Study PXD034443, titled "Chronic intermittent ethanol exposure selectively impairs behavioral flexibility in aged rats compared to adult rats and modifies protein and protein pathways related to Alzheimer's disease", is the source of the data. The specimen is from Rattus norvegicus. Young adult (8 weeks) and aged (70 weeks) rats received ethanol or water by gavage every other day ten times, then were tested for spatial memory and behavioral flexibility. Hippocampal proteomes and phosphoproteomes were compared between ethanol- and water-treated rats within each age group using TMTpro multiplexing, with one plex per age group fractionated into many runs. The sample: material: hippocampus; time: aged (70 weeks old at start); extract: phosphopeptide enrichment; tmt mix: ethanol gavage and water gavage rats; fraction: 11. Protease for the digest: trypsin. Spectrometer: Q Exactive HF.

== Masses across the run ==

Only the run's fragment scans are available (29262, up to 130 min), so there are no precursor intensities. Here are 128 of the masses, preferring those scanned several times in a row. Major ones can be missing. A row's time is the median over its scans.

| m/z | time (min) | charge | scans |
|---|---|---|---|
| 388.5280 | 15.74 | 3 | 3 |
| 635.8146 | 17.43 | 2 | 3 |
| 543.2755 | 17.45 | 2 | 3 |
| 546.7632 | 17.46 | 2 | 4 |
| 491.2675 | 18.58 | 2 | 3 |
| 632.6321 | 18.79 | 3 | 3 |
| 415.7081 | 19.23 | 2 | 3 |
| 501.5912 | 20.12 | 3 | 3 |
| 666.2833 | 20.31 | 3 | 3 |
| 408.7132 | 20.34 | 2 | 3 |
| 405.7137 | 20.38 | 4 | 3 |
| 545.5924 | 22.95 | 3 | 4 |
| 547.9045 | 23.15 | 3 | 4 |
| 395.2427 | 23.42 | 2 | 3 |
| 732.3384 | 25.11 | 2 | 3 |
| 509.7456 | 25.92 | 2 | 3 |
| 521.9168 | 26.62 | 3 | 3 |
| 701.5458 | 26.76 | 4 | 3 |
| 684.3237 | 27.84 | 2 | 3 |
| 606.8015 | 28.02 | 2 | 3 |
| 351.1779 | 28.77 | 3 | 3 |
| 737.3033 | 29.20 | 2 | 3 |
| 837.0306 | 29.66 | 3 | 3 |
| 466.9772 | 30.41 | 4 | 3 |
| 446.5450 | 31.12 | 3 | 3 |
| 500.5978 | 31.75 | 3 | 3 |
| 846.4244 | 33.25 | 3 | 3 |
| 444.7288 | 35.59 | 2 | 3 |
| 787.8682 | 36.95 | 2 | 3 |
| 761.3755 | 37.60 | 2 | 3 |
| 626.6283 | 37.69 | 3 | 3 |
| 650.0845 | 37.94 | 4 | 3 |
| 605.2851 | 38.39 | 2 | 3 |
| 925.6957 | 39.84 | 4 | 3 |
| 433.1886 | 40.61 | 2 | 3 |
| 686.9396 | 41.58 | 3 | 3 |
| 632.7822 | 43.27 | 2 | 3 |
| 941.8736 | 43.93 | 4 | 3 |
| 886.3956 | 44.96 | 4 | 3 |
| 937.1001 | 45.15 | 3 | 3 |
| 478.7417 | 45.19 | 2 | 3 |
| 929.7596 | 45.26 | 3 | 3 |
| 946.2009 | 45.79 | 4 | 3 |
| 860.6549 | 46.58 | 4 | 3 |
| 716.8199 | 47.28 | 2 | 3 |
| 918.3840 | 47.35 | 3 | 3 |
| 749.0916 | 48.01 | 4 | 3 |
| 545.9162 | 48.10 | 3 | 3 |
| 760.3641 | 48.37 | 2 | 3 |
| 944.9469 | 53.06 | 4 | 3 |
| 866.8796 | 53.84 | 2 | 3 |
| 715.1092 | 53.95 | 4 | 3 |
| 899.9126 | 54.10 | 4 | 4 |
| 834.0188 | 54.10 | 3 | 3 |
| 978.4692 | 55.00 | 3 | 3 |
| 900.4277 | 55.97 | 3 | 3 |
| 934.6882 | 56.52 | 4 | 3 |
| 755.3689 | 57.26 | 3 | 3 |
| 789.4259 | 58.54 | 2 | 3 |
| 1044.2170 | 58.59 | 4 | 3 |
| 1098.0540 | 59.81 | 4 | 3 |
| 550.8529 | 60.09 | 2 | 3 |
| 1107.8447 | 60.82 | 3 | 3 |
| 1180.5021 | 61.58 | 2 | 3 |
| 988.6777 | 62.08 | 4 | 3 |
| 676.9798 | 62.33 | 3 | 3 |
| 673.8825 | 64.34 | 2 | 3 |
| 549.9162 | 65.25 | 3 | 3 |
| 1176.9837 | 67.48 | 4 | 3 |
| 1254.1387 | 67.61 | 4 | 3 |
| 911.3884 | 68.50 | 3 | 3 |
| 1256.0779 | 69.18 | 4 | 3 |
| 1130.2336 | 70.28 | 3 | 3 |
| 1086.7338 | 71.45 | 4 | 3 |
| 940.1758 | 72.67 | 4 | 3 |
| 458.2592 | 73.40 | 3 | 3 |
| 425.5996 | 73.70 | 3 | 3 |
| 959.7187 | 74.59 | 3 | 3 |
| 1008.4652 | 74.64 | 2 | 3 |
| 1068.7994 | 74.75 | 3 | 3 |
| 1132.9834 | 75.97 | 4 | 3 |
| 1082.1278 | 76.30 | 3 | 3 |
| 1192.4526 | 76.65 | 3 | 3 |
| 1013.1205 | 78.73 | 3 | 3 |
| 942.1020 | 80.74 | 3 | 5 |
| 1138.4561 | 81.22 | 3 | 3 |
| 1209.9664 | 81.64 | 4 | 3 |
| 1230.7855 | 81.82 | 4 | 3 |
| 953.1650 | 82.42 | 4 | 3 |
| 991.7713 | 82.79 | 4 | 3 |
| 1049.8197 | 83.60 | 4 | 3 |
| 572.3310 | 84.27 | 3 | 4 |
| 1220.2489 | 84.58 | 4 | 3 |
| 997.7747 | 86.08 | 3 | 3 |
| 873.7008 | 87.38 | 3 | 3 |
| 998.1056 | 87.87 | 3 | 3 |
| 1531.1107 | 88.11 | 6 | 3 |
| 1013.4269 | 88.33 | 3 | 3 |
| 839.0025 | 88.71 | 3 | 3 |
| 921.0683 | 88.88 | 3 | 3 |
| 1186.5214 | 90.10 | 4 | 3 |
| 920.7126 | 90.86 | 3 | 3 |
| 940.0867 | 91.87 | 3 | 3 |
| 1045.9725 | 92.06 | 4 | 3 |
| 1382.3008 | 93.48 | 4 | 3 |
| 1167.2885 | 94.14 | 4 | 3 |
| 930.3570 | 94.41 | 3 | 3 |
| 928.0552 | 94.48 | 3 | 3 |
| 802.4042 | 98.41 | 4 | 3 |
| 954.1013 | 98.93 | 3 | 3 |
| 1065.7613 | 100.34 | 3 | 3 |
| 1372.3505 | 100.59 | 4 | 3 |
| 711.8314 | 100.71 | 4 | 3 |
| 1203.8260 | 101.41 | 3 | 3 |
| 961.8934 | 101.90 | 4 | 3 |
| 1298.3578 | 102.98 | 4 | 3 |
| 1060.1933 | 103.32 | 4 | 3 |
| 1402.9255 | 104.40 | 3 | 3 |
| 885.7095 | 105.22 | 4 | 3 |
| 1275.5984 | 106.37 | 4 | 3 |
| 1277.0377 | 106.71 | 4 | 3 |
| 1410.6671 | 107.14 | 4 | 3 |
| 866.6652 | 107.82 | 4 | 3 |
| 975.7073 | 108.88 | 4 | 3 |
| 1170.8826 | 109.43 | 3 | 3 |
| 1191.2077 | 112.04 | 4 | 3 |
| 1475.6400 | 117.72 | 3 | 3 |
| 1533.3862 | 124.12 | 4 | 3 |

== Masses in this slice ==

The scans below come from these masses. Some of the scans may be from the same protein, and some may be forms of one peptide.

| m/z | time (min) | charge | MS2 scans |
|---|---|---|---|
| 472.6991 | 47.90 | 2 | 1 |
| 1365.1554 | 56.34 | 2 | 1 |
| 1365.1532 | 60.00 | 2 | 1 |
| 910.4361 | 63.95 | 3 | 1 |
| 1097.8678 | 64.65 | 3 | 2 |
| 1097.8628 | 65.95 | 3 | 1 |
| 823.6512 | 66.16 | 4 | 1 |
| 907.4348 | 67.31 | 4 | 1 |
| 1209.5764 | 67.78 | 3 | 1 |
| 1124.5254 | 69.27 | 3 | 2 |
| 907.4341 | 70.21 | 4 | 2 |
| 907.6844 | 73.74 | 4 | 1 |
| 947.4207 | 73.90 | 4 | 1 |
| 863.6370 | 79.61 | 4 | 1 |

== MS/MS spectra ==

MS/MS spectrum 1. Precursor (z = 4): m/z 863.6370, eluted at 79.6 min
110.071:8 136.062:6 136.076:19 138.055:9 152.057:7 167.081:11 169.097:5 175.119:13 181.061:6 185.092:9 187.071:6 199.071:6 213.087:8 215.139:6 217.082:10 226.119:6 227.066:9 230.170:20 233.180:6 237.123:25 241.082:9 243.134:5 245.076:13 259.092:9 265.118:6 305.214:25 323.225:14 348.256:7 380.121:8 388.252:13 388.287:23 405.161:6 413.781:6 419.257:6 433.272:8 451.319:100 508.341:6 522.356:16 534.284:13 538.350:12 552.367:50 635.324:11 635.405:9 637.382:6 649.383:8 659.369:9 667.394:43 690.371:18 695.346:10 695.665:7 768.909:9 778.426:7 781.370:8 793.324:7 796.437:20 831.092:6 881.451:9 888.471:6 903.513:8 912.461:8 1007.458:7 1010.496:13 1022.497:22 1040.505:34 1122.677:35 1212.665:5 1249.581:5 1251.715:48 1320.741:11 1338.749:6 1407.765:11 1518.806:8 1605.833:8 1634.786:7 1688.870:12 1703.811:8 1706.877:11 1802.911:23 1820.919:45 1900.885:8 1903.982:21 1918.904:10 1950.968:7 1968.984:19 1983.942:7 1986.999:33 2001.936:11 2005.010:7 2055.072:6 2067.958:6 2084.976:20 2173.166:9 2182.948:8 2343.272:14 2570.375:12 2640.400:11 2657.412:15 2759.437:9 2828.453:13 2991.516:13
Possible sequences:
#1 [+304.2071]-NDGVK[+304.2071]ESS[+79.9663]ES[+79.9663]TNT[+79.9663]TIEDEDTK[+304.2071] [0.35]
#2 [+304.2071]-NDGVK[+304.2071]ESS[+79.9663]ES[+79.9663]TNTT[+79.9663]IEDEDTK[+304.2071] [0.25]
#3 [+304.2071]-NDGVK[+304.2071]ESS[+79.9663]ES[+79.9663]T[+79.9663]NTTIEDEDTK[+304.2071] [0.10]
#4 [+304.2071]-NDGVK[+304.2071]ESS[+79.9663]EST[+79.9663]NT[+79.9663]TIEDEDTK[+304.2071] [0.05]
Positional isomers that this scan does not fully resolve.
From: Calcium/calmodulin-dependent protein kinase type II subunit alpha (Camk2a, P11275), if the peptide is right
Peak labels for the leading candidate: 305.214 -> tag ion, 419.257 -> b1, 451.319 -> y1, 534.284 -> b2, 552.367 -> y2, 649.383 -> y3-H2O, 667.394 -> y3, 690.371 -> b4, 768.909 -> b9-H3PO4 2+, 778.426 -> y4-H2O, 796.437 -> y4, 1022.497 -> y6-H2O, 1040.505 -> y6, 1122.677 -> b5, 1251.715 -> b6, 1320.741 -> b7-H2O, 1338.749 -> b7, 1407.765 -> b8-H3PO4, 1634.786 -> b9, 1703.811 -> b10-H3PO4, 1918.904 -> b12-H3PO4

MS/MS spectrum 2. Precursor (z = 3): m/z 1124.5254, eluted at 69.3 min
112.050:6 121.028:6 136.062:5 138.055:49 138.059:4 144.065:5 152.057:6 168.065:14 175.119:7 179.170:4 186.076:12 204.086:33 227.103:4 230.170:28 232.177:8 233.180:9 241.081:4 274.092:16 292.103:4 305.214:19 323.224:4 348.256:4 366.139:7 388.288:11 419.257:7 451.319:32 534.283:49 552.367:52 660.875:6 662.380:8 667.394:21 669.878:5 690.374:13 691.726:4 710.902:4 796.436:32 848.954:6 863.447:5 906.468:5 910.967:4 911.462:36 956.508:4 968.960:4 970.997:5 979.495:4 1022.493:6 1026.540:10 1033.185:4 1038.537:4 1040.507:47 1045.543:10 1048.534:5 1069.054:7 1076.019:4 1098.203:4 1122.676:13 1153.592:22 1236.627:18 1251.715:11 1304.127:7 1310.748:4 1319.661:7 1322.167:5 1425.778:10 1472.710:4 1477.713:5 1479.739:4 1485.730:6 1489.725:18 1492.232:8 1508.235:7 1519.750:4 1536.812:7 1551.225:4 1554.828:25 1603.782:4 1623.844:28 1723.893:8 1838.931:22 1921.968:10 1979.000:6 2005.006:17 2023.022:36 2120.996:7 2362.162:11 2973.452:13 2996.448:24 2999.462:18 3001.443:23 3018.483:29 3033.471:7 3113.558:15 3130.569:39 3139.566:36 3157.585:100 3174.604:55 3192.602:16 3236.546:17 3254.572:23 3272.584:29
Possible sequences:
#1 [+304.2071]-NDGVK[+304.2071]ESSES[+79.9663]TNTT[+79.9663]IEDEDTK[+304.2071] [0.75]
#2 [+304.2071]-NDGVK[+304.2071]ESSEST[+79.9663]NTT[+79.9663]IEDEDTK[+304.2071] [0.15]
#3 [+304.2071]-NDGVK[+304.2071]ESSES[+79.9663]TNT[+79.9663]TIEDEDTK[+304.2071] [0.05]
Positional isomers that this scan does not fully resolve.
From: Calcium/calmodulin-dependent protein kinase type II subunit alpha (Camk2a, P11275)
Peak labels for the leading candidate: 305.214 -> tag ion, 419.257 -> b1, 451.319 -> y1, 534.283 -> b2, 552.367 -> y2, 660.875 -> b7-H2O 2+, 662.380 -> a4, 667.394 -> y3, 669.878 -> b7 2+, 690.374 -> b4, 796.436 -> y4, 911.462 -> y5, 968.960 -> b12 2+, 1022.493 -> y6-H2O, 1040.507 -> y6, 1122.676 -> b5, 1153.592 -> y7, 1236.627 -> y8-H3PO4, 1251.715 -> b6, 1425.778 -> b8, 1536.812 -> b9-H2O, 1554.828 -> b9, 1623.844 -> b10-H3PO4, 1838.931 -> b12-H3PO4, 2120.996 -> b14-H3PO4

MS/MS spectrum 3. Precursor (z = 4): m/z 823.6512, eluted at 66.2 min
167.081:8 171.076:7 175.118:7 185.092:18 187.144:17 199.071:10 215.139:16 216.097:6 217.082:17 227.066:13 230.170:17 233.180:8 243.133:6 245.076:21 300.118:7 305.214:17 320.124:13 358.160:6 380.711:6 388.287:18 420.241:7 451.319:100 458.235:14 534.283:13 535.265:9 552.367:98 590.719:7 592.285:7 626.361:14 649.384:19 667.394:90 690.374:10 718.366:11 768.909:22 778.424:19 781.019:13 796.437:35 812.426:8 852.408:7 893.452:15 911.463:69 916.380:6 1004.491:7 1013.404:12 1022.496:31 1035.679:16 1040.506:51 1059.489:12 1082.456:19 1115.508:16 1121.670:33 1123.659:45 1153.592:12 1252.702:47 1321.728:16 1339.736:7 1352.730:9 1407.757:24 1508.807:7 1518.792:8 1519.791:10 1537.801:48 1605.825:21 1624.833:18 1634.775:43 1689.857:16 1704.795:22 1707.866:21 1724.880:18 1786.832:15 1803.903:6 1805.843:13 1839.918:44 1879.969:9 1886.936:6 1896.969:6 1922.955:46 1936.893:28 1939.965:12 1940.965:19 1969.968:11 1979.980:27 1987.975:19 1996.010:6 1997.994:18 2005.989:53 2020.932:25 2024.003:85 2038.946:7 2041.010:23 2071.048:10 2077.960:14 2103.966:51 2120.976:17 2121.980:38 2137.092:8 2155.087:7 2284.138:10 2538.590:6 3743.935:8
Possible sequences:
#1 [+304.2071]-NDGVK[+304.2071]ESS[+79.9663]ESTNTTIEDEDTK[+304.2071] [0.65]
#2 [+304.2071]-NDGVK[+304.2071]ES[+79.9663]SESTNTTIEDEDTK[+304.2071] [0.20]
#3 [+304.2071]-NDGVK[+304.2071]ESSES[+79.9663]TNTTIEDEDTK[+304.2071] [0.10]
Positional isomers that this scan does not fully resolve.
From: Calcium/calmodulin-dependent protein kinase type II subunit alpha (Camk2a, P11275)
Peak labels for the leading candidate: 187.144 -> int. TI-CO, 199.071 -> int. ES-H2O, 215.139 -> int. TI, 216.097 -> int. TN, 217.082 -> int. ES, 227.066 -> int. ED-H2O, 243.133 -> int. IE, 245.076 -> int. ED, 305.214 -> tag ion, 358.160 -> int. IED, 451.319 -> y1, 534.283 -> b2, 552.367 -> y2, 626.361 -> b6 2+, 649.384 -> y3-H2O, 667.394 -> y3, 690.374 -> b4, 768.909 -> b9-H3PO4 2+, 778.424 -> y4-H2O, 796.437 -> y4, 812.426 -> b10-H3PO4 2+, 852.408 -> b10-H2O 2+, 893.452 -> y5-H2O, 911.463 -> y5, 1022.496 -> y6-H2O, 1040.506 -> y6, 1153.592 -> y7, 1321.728 -> b7-NH3, 1634.775 -> b9, 1704.795 -> b10-NH3, 1724.880 -> b11-H3PO4, 1805.843 -> b11-NH3, 1939.965 -> b13-H3PO4, 1940.965 -> b13-H3PO4 iso1, 2020.932 -> b13-NH3, 2121.980 -> b14-NH3

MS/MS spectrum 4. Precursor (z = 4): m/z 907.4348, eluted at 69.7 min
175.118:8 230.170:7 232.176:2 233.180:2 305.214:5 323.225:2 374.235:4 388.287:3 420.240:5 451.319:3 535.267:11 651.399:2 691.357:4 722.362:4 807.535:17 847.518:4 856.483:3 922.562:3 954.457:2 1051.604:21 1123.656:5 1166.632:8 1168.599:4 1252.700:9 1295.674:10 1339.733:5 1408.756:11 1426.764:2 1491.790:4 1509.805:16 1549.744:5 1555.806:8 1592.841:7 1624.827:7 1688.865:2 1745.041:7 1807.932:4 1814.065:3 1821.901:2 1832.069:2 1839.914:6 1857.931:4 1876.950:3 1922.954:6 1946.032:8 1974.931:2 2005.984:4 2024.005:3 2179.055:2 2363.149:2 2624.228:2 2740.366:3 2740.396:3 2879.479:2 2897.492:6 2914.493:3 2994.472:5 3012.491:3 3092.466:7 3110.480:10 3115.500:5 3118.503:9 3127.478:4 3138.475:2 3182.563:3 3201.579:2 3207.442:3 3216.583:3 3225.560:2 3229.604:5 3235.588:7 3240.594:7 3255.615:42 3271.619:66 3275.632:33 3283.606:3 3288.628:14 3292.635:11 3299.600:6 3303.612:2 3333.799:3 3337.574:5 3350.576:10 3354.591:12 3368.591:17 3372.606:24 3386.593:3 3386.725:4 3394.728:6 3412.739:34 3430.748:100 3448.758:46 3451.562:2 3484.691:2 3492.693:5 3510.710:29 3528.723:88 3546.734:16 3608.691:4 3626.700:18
Possible sequences:
#1 [+304.2071]-NDGVK[+304.2071]ES[+79.9663]SESTNT[+79.9663]TIEDEDTK[+304.2071]VR [0.25]
#2 [+304.2071]-NDGVK[+304.2071]ESS[+79.9663]ESTNT[+79.9663]TIEDEDTK[+304.2071]VR [0.20]
#3 [+304.2071]-NDGVK[+304.2071]ESSES[+79.9663]TNT[+79.9663]TIEDEDTK[+304.2071]VR [0.10]
#4 [+304.2071]-NDGVK[+304.2071]ES[+79.9663]SESTNTT[+79.9663]IEDEDTK[+304.2071]VR [0.10]
Positional isomers that this scan does not fully resolve.
From: Calcium/calmodulin-dependent protein kinase type II subunit alpha (Camk2a, P11275), if the peptide is right
Peak labels for the leading candidate: 175.118 -> y1, 305.214 -> tag ion, 807.535 -> y4, 922.562 -> y5, 1051.604 -> y6, 1166.632 -> y7, 1295.674 -> y8, 1408.756 -> y9, 1491.790 -> y10-H2O, 1509.805 -> y10, 1592.841 -> y11-H3PO4, 1807.932 -> y13-H3PO4, 1974.931 -> y14-H2O, 2024.005 -> y15-H3PO4, 3110.480 -> y22-H3PO4, 3626.700 -> prec

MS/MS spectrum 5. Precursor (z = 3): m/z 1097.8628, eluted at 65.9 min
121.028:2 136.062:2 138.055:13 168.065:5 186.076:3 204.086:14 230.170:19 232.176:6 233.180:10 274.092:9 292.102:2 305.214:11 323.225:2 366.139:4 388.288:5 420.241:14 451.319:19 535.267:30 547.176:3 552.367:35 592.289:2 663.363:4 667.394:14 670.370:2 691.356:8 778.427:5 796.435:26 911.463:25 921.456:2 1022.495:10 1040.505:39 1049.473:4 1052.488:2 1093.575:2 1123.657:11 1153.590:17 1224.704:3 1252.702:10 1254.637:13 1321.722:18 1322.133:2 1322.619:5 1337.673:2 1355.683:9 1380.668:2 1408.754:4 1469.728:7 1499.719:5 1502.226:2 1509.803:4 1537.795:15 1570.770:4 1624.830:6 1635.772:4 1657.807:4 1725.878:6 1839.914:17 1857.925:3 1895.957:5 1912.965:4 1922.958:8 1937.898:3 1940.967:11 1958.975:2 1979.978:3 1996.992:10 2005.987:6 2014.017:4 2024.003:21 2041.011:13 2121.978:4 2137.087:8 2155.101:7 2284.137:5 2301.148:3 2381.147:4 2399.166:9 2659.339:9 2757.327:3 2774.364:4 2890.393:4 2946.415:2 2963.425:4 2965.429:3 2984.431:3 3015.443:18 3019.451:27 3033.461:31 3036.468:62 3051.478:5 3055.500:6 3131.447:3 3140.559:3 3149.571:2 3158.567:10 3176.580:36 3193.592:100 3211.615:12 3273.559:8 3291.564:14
Possible sequences:
#1 [+304.2071]-NDGVK[+304.2071]ESSES[+79.9663]TNTTIEDEDTK[+304.2071] [0.50]
#2 [+304.2071]-NDGVK[+304.2071]ESS[+79.9663]ESTNTTIEDEDTK[+304.2071] [0.20]
#3 [+304.2071]-NDGVK[+304.2071]ESSEST[+79.9663]NTTIEDEDTK[+304.2071] [0.10]
#4 [+304.2071]-NDGVK[+304.2071]ES[+79.9663]SESTNTTIEDEDTK[+304.2071] [0.10]
Positional isomers that this scan does not fully resolve.
From: Calcium/calmodulin-dependent protein kinase type II subunit alpha (Camk2a, P11275)
Peak labels for the leading candidate: 305.214 -> tag ion, 451.319 -> y1, 552.367 -> y2, 667.394 -> y3, 778.427 -> y4-H2O, 796.435 -> y4, 911.463 -> y5, 1022.495 -> y6-H2O, 1040.505 -> y6, 1153.590 -> y7, 1254.637 -> y8, 1321.722 -> b7-NH3, 1337.673 -> y9-H2O, 1355.683 -> y9, 1408.754 -> b8-NH3, 1469.728 -> y10, 1537.795 -> b9-NH3, 1570.770 -> y11, 2121.978 -> b14-NH3, 2381.147 -> b16

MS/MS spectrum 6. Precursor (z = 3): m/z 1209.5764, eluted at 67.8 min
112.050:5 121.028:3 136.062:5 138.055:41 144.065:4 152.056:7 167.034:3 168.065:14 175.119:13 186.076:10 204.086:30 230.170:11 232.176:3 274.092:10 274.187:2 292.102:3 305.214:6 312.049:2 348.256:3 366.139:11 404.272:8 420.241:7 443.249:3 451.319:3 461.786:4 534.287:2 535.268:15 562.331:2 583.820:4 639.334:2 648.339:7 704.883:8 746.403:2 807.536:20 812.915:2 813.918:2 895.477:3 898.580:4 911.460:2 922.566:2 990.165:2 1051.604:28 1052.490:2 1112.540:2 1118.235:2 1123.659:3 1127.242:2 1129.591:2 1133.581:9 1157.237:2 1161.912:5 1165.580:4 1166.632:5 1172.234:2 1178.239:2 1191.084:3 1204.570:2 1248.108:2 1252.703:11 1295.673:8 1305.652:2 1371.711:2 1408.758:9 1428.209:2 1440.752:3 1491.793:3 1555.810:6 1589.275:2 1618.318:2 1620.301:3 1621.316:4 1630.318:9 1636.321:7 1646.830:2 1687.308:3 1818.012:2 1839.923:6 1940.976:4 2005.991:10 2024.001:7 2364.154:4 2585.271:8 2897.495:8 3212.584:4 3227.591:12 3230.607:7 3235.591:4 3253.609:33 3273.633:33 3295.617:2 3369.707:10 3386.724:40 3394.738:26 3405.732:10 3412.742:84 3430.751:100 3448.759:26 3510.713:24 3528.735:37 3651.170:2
Possible sequences:
#1 [+304.2071]-NDGVK[+304.2071]ESS[+79.9663]ESTNTT[+79.9663]IEDEDTK[+304.2071]VR [0.20]
#2 [+304.2071]-NDGVK[+304.2071]ESSES[+79.9663]TNTT[+79.9663]IEDEDTK[+304.2071]VR [0.20]
#3 [+304.2071]-NDGVK[+304.2071]ESSESTNT[+79.9663]T[+79.9663]IEDEDTK[+304.2071]VR [0.20]
#4 [+304.2071]-NDGVK[+304.2071]ES[+79.9663]SESTNTT[+79.9663]IEDEDTK[+304.2071]VR [0.15]
Positional isomers that this scan does not fully resolve.
From: Calcium/calmodulin-dependent protein kinase type II subunit alpha (Camk2a, P11275), if the peptide is right
Peak labels for the leading candidate: 175.119 -> y1, 274.187 -> y2, 305.214 -> tag ion, 404.272 -> y4 2+, 461.786 -> y5 2+, 534.287 -> b2, 583.820 -> y7 2+, 639.334 -> y8-H2O 2+, 648.339 -> y8 2+, 704.883 -> y9 2+, 746.403 -> y10-H3PO4 2+, 807.536 -> y4, 922.566 -> y5, 1051.604 -> y6, 1052.490 -> y15-H2O 2+, 1166.632 -> y7, 1295.673 -> y8, 1408.758 -> y9, 1491.793 -> y10-H3PO4, 2024.001 -> y15-H3PO4

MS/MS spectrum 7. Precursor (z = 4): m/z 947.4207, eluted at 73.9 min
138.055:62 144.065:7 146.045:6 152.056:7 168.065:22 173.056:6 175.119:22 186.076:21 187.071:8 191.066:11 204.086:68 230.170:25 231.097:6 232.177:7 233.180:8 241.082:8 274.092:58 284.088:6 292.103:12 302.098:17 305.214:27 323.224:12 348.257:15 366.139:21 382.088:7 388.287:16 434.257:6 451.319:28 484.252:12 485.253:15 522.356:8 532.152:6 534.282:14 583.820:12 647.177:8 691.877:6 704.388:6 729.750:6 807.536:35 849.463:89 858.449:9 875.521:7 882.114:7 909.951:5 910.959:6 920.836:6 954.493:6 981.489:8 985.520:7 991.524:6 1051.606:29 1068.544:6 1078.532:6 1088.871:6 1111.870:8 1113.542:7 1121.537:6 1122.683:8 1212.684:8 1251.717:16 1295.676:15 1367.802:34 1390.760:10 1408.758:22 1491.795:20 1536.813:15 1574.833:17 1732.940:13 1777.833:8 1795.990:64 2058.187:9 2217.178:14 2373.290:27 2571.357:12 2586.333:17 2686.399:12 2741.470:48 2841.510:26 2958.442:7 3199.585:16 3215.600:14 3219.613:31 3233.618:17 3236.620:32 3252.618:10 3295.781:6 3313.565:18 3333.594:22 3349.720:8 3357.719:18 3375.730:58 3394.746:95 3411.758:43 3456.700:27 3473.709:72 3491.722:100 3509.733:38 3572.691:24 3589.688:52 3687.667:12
Possible sequences:
#1 [+304.2071]-NDGVK[+304.2071]ESS[+79.9663]ES[+79.9663]T[+79.9663]NTT[+79.9663]IEDEDTK[+304.2071]VR [0.20]
#2 [+304.2071]-NDGVK[+304.2071]ESS[+79.9663]ES[+79.9663]TNT[+79.9663]T[+79.9663]IEDEDTK[+304.2071]VR [0.15]
#3 [+304.2071]-NDGVK[+304.2071]ES[+79.9663]SES[+79.9663]TNT[+79.9663]T[+79.9663]IEDEDTK[+304.2071]VR [0.15]
#4 [+304.2071]-NDGVK[+304.2071]ES[+79.9663]SES[+79.9663]T[+79.9663]NTT[+79.9663]IEDEDTK[+304.2071]VR [0.15]
Positional isomers that this scan does not fully resolve.
From: Calcium/calmodulin-dependent protein kinase type II subunit alpha (Camk2a, P11275), if the peptide is right
Peak labels for the leading candidate: 175.119 -> y1, 305.214 -> tag ion, 534.282 -> b2, 583.820 -> y7 2+, 704.388 -> b8-H3PO4 2+, 807.536 -> y4, 1051.606 -> y6, 1122.683 -> b5, 1251.717 -> b6, 1295.676 -> y8, 1408.758 -> y9, 1491.795 -> y10-H3PO4, 1536.813 -> b9-H3PO4

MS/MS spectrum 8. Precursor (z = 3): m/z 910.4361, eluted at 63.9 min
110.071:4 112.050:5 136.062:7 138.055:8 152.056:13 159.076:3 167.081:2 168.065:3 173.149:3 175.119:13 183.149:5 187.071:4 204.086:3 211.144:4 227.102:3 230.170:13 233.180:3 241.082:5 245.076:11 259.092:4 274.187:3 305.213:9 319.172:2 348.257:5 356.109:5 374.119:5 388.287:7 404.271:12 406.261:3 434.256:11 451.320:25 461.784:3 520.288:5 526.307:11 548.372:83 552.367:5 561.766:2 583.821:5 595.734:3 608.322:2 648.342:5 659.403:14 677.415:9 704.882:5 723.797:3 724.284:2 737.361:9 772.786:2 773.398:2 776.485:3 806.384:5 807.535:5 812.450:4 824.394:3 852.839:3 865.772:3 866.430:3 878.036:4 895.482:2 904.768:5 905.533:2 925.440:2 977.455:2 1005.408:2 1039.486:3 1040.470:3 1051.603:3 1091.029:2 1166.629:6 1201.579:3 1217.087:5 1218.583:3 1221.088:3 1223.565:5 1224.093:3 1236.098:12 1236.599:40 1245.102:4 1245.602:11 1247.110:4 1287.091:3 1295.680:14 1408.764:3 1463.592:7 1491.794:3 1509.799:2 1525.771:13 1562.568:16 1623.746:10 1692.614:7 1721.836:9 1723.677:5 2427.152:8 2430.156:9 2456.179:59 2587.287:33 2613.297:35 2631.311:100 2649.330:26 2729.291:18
Possible sequences:
#1 [+304.2071]-ESSESTNT[+79.9663]TIEDEDTK[+304.2071]VR [0.85]
#2 [+304.2071]-ESSESTNTT[+79.9663]IEDEDTK[+304.2071]VR [0.05]
Positional isomers that this scan does not fully resolve.
From: Calcium/calmodulin-dependent protein kinase type II subunit alpha (Camk2a, P11275)
Peak labels for the leading candidate: 175.119 -> y1, 274.187 -> y2, 305.213 -> tag ion, 404.271 -> y4 2+, 406.261 -> a1, 434.256 -> b1, 461.784 -> y5 2+, 526.307 -> y6 2+, 583.821 -> y7 2+, 608.322 -> b3, 648.342 -> y8 2+, 704.882 -> y9 2+, 737.361 -> b4, 806.384 -> b5-H2O, 807.535 -> y4, 824.394 -> b5, 904.768 -> prec-NH3 3+, 905.533 -> y5-NH3, 925.440 -> b6, 1039.486 -> b7, 1051.603 -> y6, 1166.629 -> y7, 1223.565 -> b9-H3PO4, 1295.680 -> y8, 1408.764 -> y9, 1491.794 -> y10-H2O, 1509.799 -> y10, 2729.291 -> prec

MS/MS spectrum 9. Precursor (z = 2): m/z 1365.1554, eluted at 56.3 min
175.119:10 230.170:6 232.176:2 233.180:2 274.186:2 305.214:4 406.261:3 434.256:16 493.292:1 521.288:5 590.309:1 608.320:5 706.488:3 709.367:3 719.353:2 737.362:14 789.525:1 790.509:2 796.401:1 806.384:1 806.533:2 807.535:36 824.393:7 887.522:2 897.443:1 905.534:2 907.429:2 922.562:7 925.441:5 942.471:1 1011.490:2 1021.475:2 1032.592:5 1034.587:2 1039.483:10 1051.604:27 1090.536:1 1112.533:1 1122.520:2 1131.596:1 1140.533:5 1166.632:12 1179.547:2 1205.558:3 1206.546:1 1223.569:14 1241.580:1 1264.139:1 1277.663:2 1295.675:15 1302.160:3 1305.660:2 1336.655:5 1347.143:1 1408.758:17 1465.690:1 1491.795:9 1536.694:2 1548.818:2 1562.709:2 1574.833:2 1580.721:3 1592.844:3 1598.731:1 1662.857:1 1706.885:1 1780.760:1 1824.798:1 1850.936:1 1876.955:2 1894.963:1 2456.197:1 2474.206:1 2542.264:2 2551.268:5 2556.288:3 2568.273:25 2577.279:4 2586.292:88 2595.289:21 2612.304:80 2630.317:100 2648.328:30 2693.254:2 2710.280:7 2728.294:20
Same neutral mass as scan 8, at another charge, but 8 min earlier. A modification may sit on another residue here, which would move the fragments between the two sites. Recurring here: scan 8's b7, y1, y2, y4, y6, y7, y8 and y9.
Possible sequences:
#1 [+304.2071]-ESSESTNTT[+79.9663]IEDEDTK[+304.2071]VR [0.99]
From: Calcium/calmodulin-dependent protein kinase type II subunit alpha (Camk2a, P11275)
Peak labels: 175.119 -> y1, 274.186 -> y2, 305.214 -> tag ion, 406.261 -> a1, 434.256 -> b1, 493.292 -> a2, 521.288 -> b2, 590.309 -> b3-H2O, 608.320 -> b3, 706.488 -> y3, 709.367 -> a4, 719.353 -> b4-H2O, 737.362 -> b4, 789.525 -> y4-H2O, 790.509 -> y4-NH3, 796.401 -> a5, 806.384 -> b5-H2O, 807.535 -> y4, 824.393 -> b5, 897.443 -> a6, 905.534 -> y5-NH3, 907.429 -> b6-H2O, 922.562 -> y5, 925.441 -> b6, 1011.490 -> a7, 1021.475 -> b7-H2O, 1034.587 -> y6-NH3, 1039.483 -> b7, 1051.604 -> y6, 1112.533 -> a8, 1122.520 -> b8-H2O, 1140.533 -> b8, 1166.632 -> y7, 1223.569 -> b9-H3PO4, 1277.663 -> y8-H2O, 1295.675 -> y8, 1336.655 -> b10-H3PO4, 1408.758 -> y9, 1465.690 -> b11-H3PO4, 1491.795 -> y10-H3PO4, 1580.721 -> b12-H3PO4, 1592.844 -> y11-H3PO4, 1706.885 -> y12-H3PO4, 1824.798 -> b14-H3PO4, 1894.963 -> y14-H3PO4

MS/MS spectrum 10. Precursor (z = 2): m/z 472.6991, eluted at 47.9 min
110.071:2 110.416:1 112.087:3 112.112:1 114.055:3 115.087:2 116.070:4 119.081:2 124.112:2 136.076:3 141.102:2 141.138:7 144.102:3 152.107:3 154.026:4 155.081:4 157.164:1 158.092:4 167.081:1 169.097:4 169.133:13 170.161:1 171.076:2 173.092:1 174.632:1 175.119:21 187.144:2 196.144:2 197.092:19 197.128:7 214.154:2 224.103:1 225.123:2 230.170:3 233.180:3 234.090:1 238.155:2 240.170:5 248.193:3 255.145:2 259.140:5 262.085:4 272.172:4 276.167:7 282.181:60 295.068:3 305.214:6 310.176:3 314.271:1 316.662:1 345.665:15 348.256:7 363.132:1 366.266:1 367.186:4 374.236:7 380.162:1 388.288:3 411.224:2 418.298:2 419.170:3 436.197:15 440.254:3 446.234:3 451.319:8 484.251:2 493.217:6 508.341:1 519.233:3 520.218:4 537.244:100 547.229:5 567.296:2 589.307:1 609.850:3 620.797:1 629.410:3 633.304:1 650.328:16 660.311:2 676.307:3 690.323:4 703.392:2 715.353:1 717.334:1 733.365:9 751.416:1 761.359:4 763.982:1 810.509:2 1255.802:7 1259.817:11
Possible sequences:
#1 [+42.0106]-AT[+79.9663]ITC[+57.0215]TR [0.99]
From: Calcium/calmodulin-dependent protein kinase type II subunit alpha (Camk2a, P11275)
Peak labels: 112.087 -> immonium R-NH3, 114.055 -> b1, 158.092 -> y1-NH3, 175.119 -> y1, 197.092 -> b2-H3PO4, 234.090 -> int. TC[+57.0215]-CO, 259.140 -> y2-NH3, 262.085 -> int. TC[+57.0215], 276.167 -> y2, 295.068 -> b2, 310.176 -> b3-H3PO4, 316.662 -> y5-H2O 2+, 363.132 -> int. TC[+57.0215]T, 367.186 -> y6-H3PO4 2+, 380.162 -> a3, 411.224 -> b4-H3PO4, 419.170 -> y3-NH3, 436.197 -> y3, 519.233 -> y4-H2O, 520.218 -> y4-NH3, 537.244 -> y4, 633.304 -> y5-NH3, 650.328 -> y5, 733.365 -> y6-H3PO4

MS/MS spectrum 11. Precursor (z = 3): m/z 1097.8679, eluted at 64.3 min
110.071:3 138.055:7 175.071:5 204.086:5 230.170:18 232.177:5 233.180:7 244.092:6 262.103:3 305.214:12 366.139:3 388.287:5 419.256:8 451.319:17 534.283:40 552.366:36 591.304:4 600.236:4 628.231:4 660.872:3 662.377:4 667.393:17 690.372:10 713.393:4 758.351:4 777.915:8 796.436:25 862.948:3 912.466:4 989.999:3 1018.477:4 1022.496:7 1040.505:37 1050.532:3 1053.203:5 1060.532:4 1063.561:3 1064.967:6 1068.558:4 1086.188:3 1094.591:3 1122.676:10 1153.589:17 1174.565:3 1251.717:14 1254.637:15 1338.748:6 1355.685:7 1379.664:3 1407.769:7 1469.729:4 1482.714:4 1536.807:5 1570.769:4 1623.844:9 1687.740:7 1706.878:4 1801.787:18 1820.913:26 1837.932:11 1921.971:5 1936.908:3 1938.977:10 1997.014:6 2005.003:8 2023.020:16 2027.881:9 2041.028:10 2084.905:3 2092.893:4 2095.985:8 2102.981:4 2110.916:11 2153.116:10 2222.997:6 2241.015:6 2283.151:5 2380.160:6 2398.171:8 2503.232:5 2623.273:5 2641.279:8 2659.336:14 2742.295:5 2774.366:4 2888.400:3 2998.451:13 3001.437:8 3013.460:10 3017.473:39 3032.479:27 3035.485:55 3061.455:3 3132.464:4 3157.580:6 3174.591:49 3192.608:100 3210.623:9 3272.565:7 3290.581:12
Possible sequences:
#1 [+304.2071]-NDGVK[+304.2071]ESSES[+79.9663]TNTTIEDEDTK[+304.2071] [0.90]
From: Calcium/calmodulin-dependent protein kinase type II subunit alpha (Camk2a, P11275)
Peak labels: 305.214 -> tag ion, 419.256 -> b1, 451.319 -> y1, 534.283 -> b2, 552.366 -> y2, 591.304 -> b3, 660.872 -> b7-H2O 2+, 662.377 -> a4, 667.393 -> y3, 690.372 -> b4, 713.393 -> b8 2+, 777.915 -> b9 2+, 796.436 -> y4, 862.948 -> b11-H3PO4 2+, 1022.496 -> y6-H2O, 1040.505 -> y6, 1122.676 -> b5, 1153.589 -> y7, 1251.717 -> b6, 1254.637 -> y8, 1338.748 -> b7, 1355.685 -> y9, 1379.664 -> y19 2+, 1407.769 -> b8-H2O, 1469.729 -> y10, 1536.807 -> b9-H2O, 1570.769 -> y11, 1623.844 -> b10-H3PO4, 1936.908 -> b12, 2041.028 -> b14-H3PO4, 2283.151 -> b16-H3PO4, 2398.171 -> b17-H3PO4

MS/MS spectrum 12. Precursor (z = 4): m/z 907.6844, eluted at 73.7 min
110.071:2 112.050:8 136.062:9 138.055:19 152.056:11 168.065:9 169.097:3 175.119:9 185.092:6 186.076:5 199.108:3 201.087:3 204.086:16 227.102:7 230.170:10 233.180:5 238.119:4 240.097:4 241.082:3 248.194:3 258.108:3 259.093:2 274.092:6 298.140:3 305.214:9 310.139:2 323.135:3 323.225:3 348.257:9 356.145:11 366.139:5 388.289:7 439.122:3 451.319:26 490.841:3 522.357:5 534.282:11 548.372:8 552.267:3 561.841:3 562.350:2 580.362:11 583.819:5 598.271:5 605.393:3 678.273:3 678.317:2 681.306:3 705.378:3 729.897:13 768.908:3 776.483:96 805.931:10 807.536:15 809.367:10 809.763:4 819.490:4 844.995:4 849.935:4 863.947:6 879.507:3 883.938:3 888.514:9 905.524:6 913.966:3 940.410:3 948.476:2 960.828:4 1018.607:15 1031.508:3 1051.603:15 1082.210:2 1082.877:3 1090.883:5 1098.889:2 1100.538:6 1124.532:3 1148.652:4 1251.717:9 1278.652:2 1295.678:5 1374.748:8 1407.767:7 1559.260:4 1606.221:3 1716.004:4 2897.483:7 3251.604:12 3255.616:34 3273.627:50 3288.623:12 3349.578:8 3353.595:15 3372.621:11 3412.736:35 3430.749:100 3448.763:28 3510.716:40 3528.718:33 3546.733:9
Relative to scan 9, the neutral mass is about 898.41 Da heavier. Recurring here: scan 9's y1, y4, y6 and y8.
Possible sequences:
#1 [+304.2071]-NDGVK[+304.2071]ESS[+79.9663]ES[+79.9663]TN[+0.9840]TTIEDEDTK[+304.2071]VR [0.85]
From: Calcium/calmodulin-dependent protein kinase type II subunit alpha (Camk2a, P11275)
Peak labels: 175.119 -> y1, 305.214 -> tag ion, 534.282 -> b2, 561.841 -> b5 2+, 583.819 -> y7 2+, 768.908 -> b9-H3PO4 2+, 805.931 -> y11 2+, 807.536 -> y4, 913.966 -> y13 2+, 948.476 -> y14-H3PO4 2+, 1051.603 -> y6, 1251.717 -> b6, 1278.652 -> y8-NH3, 1295.678 -> y8, 1407.767 -> b8-H3PO4

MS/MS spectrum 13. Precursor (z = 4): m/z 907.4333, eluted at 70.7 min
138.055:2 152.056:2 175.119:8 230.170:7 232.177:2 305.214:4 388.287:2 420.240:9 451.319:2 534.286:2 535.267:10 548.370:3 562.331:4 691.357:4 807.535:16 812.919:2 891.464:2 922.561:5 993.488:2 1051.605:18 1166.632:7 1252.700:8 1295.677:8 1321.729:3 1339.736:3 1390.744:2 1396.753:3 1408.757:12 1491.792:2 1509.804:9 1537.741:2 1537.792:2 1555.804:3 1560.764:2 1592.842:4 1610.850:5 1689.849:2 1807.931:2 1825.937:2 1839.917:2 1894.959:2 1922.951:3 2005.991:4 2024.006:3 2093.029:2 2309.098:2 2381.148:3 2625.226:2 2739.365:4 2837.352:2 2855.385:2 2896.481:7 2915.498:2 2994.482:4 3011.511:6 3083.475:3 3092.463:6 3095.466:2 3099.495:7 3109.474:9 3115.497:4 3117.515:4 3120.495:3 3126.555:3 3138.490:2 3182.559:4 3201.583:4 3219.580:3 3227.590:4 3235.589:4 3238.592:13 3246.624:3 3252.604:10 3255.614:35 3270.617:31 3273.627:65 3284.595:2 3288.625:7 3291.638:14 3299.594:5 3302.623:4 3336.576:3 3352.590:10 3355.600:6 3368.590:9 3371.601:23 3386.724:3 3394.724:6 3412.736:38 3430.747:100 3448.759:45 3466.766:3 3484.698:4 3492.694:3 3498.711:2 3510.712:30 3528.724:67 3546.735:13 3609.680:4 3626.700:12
Possible sequences:
#1 [+304.2071]-NDGVK[+304.2071]ESS[+79.9663]ES[+79.9663]TNTTIEDEDTK[+304.2071]VR [0.45]
#2 [+304.2071]-NDGVK[+304.2071]ES[+79.9663]SES[+79.9663]TNTTIEDEDTK[+304.2071]VR [0.25]
#3 [+304.2071]-NDGVK[+304.2071]ES[+79.9663]S[+79.9663]ESTNTTIEDEDTK[+304.2071]VR [0.10]
#4 [+304.2071]-NDGVK[+304.2071]ESS[+79.9663]EST[+79.9663]NTTIEDEDTK[+304.2071]VR [0.10]
Positional isomers that this scan does not fully resolve.
From: Calcium/calmodulin-dependent protein kinase type II subunit alpha (Camk2a, P11275)
Peak labels for the leading candidate: 175.119 -> y1, 305.214 -> tag ion, 534.286 -> b2, 807.535 -> y4, 922.561 -> y5, 1051.605 -> y6, 1166.632 -> y7, 1295.677 -> y8, 1321.729 -> b7-NH3, 1390.744 -> y9-H2O, 1408.757 -> y9, 1491.792 -> y10-H2O, 1509.804 -> y10, 1592.842 -> y11-H2O, 1610.850 -> y11, 1807.931 -> y13-H2O, 1825.937 -> y13, 1894.959 -> y14-H3PO4, 2024.006 -> y15-H3PO4, 3626.700 -> prec

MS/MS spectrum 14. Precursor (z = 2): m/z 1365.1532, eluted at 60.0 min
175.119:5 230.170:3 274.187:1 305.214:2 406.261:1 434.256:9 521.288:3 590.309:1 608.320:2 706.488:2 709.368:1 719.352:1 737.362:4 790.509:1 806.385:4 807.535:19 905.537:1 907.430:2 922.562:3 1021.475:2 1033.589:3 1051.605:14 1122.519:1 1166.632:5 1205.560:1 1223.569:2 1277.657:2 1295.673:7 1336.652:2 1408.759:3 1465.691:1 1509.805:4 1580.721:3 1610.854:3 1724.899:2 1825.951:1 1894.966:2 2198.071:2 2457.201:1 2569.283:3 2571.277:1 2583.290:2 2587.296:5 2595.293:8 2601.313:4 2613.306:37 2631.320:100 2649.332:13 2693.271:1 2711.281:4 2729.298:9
The same precursor as scan 9, but 4 min later. A modification may sit on another residue here, which would move the fragments between the two sites. The peaks in common include scan 9's y2, y3, y4, y5, y6, y7, y8 and y9.
Possible sequences:
#1 [+304.2071]-ESSES[+79.9663]TNTTIEDEDTK[+304.2071]VR [0.95]
From: Calcium/calmodulin-dependent protein kinase type II subunit alpha (Camk2a, P11275)
Peak labels: 175.119 -> y1, 274.187 -> y2, 305.214 -> tag ion, 406.261 -> a1, 434.256 -> b1, 521.288 -> b2, 590.309 -> b3-H2O, 608.320 -> b3, 706.488 -> y3, 709.368 -> a4, 719.352 -> b4-H2O, 737.362 -> b4, 790.509 -> y4-NH3, 806.385 -> b5-H3PO4, 807.535 -> y4, 905.537 -> y5-NH3, 907.430 -> b6-H3PO4, 922.562 -> y5, 1021.475 -> b7-H3PO4, 1033.589 -> y6-H2O, 1051.605 -> y6, 1122.519 -> b8-H3PO4, 1166.632 -> y7, 1223.569 -> b9-H3PO4, 1277.657 -> y8-H2O, 1295.673 -> y8, 1336.652 -> b10-H3PO4, 1408.759 -> y9, 1465.691 -> b11-H3PO4, 1509.805 -> y10, 1580.721 -> b12-H3PO4, 1610.854 -> y11, 1724.899 -> y12, 1825.951 -> y13, 1894.966 -> y14-H3PO4, 2198.071 -> y17-H3PO4, 2457.201 -> b17-H3PO4, 2729.298 -> prec

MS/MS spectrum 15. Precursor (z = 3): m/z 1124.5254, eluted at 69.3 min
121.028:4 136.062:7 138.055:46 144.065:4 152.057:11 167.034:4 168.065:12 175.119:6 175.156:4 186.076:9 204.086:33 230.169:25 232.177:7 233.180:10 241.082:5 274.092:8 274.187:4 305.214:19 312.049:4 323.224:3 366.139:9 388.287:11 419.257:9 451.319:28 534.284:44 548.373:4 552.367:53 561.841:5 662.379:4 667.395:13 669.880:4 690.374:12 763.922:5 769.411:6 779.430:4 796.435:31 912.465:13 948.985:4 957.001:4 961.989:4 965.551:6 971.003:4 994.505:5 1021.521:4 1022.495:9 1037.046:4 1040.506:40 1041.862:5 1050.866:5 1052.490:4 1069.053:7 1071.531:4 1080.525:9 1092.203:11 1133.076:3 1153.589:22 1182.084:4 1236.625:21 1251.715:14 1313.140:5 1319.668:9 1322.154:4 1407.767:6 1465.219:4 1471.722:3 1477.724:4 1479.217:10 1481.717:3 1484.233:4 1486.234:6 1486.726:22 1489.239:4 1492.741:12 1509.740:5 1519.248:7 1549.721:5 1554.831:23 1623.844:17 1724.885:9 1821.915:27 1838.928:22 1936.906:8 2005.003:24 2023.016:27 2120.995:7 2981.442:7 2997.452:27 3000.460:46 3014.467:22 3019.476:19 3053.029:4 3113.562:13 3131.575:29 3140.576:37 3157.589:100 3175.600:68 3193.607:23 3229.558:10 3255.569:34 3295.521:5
Compared with scan 11, the neutral mass is about 79.97 Da heavier. The peaks in common include that scan's b6, b12, y1, y2, y3, y4, y6 and y7.
Possible sequences:
#1 [+304.2071]-NDGVK[+304.2071]ESSES[+79.9663]TNTT[+79.9663]IEDEDTK[+304.2071] [0.70]
#2 [+304.2071]-NDGVK[+304.2071]ESSEST[+79.9663]NTT[+79.9663]IEDEDTK[+304.2071] [0.10]
#3 [+304.2071]-NDGVK[+304.2071]ESS[+79.9663]ESTNTT[+79.9663]IEDEDTK[+304.2071] [0.05]
#4 [+304.2071]-NDGVK[+304.2071]ESSES[+79.9663]TNT[+79.9663]TIEDEDTK[+304.2071] [0.05]
Positional isomers that this scan does not fully resolve.
From: Calcium/calmodulin-dependent protein kinase type II subunit alpha (Camk2a, P11275)
Peak labels for the leading candidate: 305.214 -> tag ion, 419.257 -> b1, 451.319 -> y1, 534.284 -> b2, 552.367 -> y2, 561.841 -> b5 2+, 662.379 -> a4, 667.395 -> y3, 669.880 -> b7 2+, 690.374 -> b4, 796.435 -> y4, 1022.495 -> y6-H2O, 1040.506 -> y6, 1153.589 -> y7, 1236.625 -> y8-H3PO4, 1251.715 -> b6, 1407.767 -> b8-H2O, 1554.831 -> b9, 1623.844 -> b10-H3PO4, 1724.885 -> b11-H3PO4, 1838.928 -> b12-H3PO4, 1936.906 -> b12, 2120.995 -> b14-H3PO4

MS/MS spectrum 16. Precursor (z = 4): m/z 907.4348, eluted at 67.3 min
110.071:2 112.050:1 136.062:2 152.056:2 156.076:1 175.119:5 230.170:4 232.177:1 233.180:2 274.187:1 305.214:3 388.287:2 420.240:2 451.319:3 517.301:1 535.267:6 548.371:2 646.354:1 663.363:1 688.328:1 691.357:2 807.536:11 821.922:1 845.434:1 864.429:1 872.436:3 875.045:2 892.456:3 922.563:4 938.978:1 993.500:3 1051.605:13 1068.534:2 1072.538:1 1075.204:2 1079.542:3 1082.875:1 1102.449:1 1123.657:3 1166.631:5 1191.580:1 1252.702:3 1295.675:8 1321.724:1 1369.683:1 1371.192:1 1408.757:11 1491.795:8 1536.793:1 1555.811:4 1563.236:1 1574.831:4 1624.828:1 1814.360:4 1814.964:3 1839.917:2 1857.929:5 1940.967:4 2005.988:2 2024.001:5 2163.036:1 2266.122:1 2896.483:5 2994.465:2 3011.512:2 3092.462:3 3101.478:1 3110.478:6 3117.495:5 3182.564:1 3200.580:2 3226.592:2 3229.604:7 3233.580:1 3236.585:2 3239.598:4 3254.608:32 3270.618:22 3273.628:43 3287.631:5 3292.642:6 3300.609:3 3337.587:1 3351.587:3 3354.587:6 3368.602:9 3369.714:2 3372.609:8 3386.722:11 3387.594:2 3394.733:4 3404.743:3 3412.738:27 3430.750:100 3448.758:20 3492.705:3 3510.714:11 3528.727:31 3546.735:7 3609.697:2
Possible sequences:
#1 [+304.2071]-NDGVK[+304.2071]ESS[+79.9663]ESTNTT[+79.9663]IEDEDTK[+304.2071]VR [0.30]
#2 [+304.2071]-NDGVK[+304.2071]ESS[+79.9663]ES[+79.9663]TNTTIEDEDTK[+304.2071]VR [0.15]
#3 [+304.2071]-NDGVK[+304.2071]ESSESTNT[+79.9663]T[+79.9663]IEDEDTK[+304.2071]VR [0.10]
#4 [+304.2071]-NDGVK[+304.2071]ES[+79.9663]SESTNTT[+79.9663]IEDEDTK[+304.2071]VR [0.05]
Positional isomers that this scan does not fully resolve.
From: Calcium/calmodulin-dependent protein kinase type II subunit alpha (Camk2a, P11275), if the peptide is right
Peak labels for the leading candidate: 175.119 -> y1, 274.187 -> y2, 305.214 -> tag ion, 517.301 -> y6-H2O 2+, 807.536 -> y4, 922.563 -> y5, 1051.605 -> y6, 1166.631 -> y7, 1295.675 -> y8, 1321.724 -> b7-NH3, 1408.757 -> y9, 1491.795 -> y10-H3PO4, 2024.001 -> y15-H3PO4, 3110.478 -> y22-H3PO4

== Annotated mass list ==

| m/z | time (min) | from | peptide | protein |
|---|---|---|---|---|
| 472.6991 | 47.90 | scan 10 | [+42.0106]-AT[+79.9663]ITC[+57.0215]TR | Camk2a |
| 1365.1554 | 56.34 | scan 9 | [+304.2071]-ESSESTNTT[+79.9663]IEDEDTK[+304.2071]VR | Camk2a |
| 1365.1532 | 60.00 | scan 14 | [+304.2071]-ESSES[+79.9663]TNTTIEDEDTK[+304.2071]VR | Camk2a |
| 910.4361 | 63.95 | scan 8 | [+304.2071]-ESSESTNT[+79.9663]TIEDEDTK[+304.2071]VR (site uncertain) | Camk2a |
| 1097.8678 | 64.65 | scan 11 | [+304.2071]-NDGVK[+304.2071]ESSES[+79.9663]TNTTIEDEDTK[+304.2071] | Camk2a |
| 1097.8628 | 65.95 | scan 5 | [+304.2071]-NDGVK[+304.2071]ESSES[+79.9663]TNTTIEDEDTK[+304.2071] (site uncertain) | Camk2a |
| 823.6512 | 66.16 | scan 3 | [+304.2071]-NDGVK[+304.2071]ESS[+79.9663]ESTNTTIEDEDTK[+304.2071] (site uncertain) | Camk2a |
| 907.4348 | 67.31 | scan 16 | [+304.2071]-NDGVK[+304.2071]ESS[+79.9663]ESTNTT[+79.9663]IEDEDTK[+304.2071]VR (only a guess) | Camk2a, if the peptide is right |
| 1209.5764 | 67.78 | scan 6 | [+304.2071]-NDGVK[+304.2071]ESS[+79.9663]ESTNTT[+79.9663]IEDEDTK[+304.2071]VR (only a guess) | Camk2a, if the peptide is right |
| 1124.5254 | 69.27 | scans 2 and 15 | [+304.2071]-NDGVK[+304.2071]ESSES[+79.9663]TNTT[+79.9663]IEDEDTK[+304.2071] (site uncertain) | Camk2a |
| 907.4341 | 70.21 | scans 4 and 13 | [+304.2071]-NDGVK[+304.2071]ESS[+79.9663]ES[+79.9663]TNTTIEDEDTK[+304.2071]VR (site uncertain) | Camk2a |
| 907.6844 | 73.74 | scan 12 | [+304.2071]-NDGVK[+304.2071]ESS[+79.9663]ES[+79.9663]TN[+0.9840]TTIEDEDTK[+304.2071]VR | Camk2a |
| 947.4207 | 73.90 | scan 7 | [+304.2071]-NDGVK[+304.2071]ESS[+79.9663]ES[+79.9663]T[+79.9663]NTT[+79.9663]IEDEDTK[+304.2071]VR (only a guess) | Camk2a, if the peptide is right |
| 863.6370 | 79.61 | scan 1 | [+304.2071]-NDGVK[+304.2071]ESS[+79.9663]ES[+79.9663]TNT[+79.9663]TIEDEDTK[+304.2071] (only a guess) | Camk2a, if the peptide is right |

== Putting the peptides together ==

- Scans 2, 3, 5, 8, 9, 10, 11, 12, 13, 14 and 15: 4 peptides of Calcium/calmodulin-dependent protein kinase type II subunit alpha (Camk2a, P11275). These scans cover residues 2-8 and 324-346 of its 478 residues. Scans 1, 4, 6, 7 and 16 may belong here too.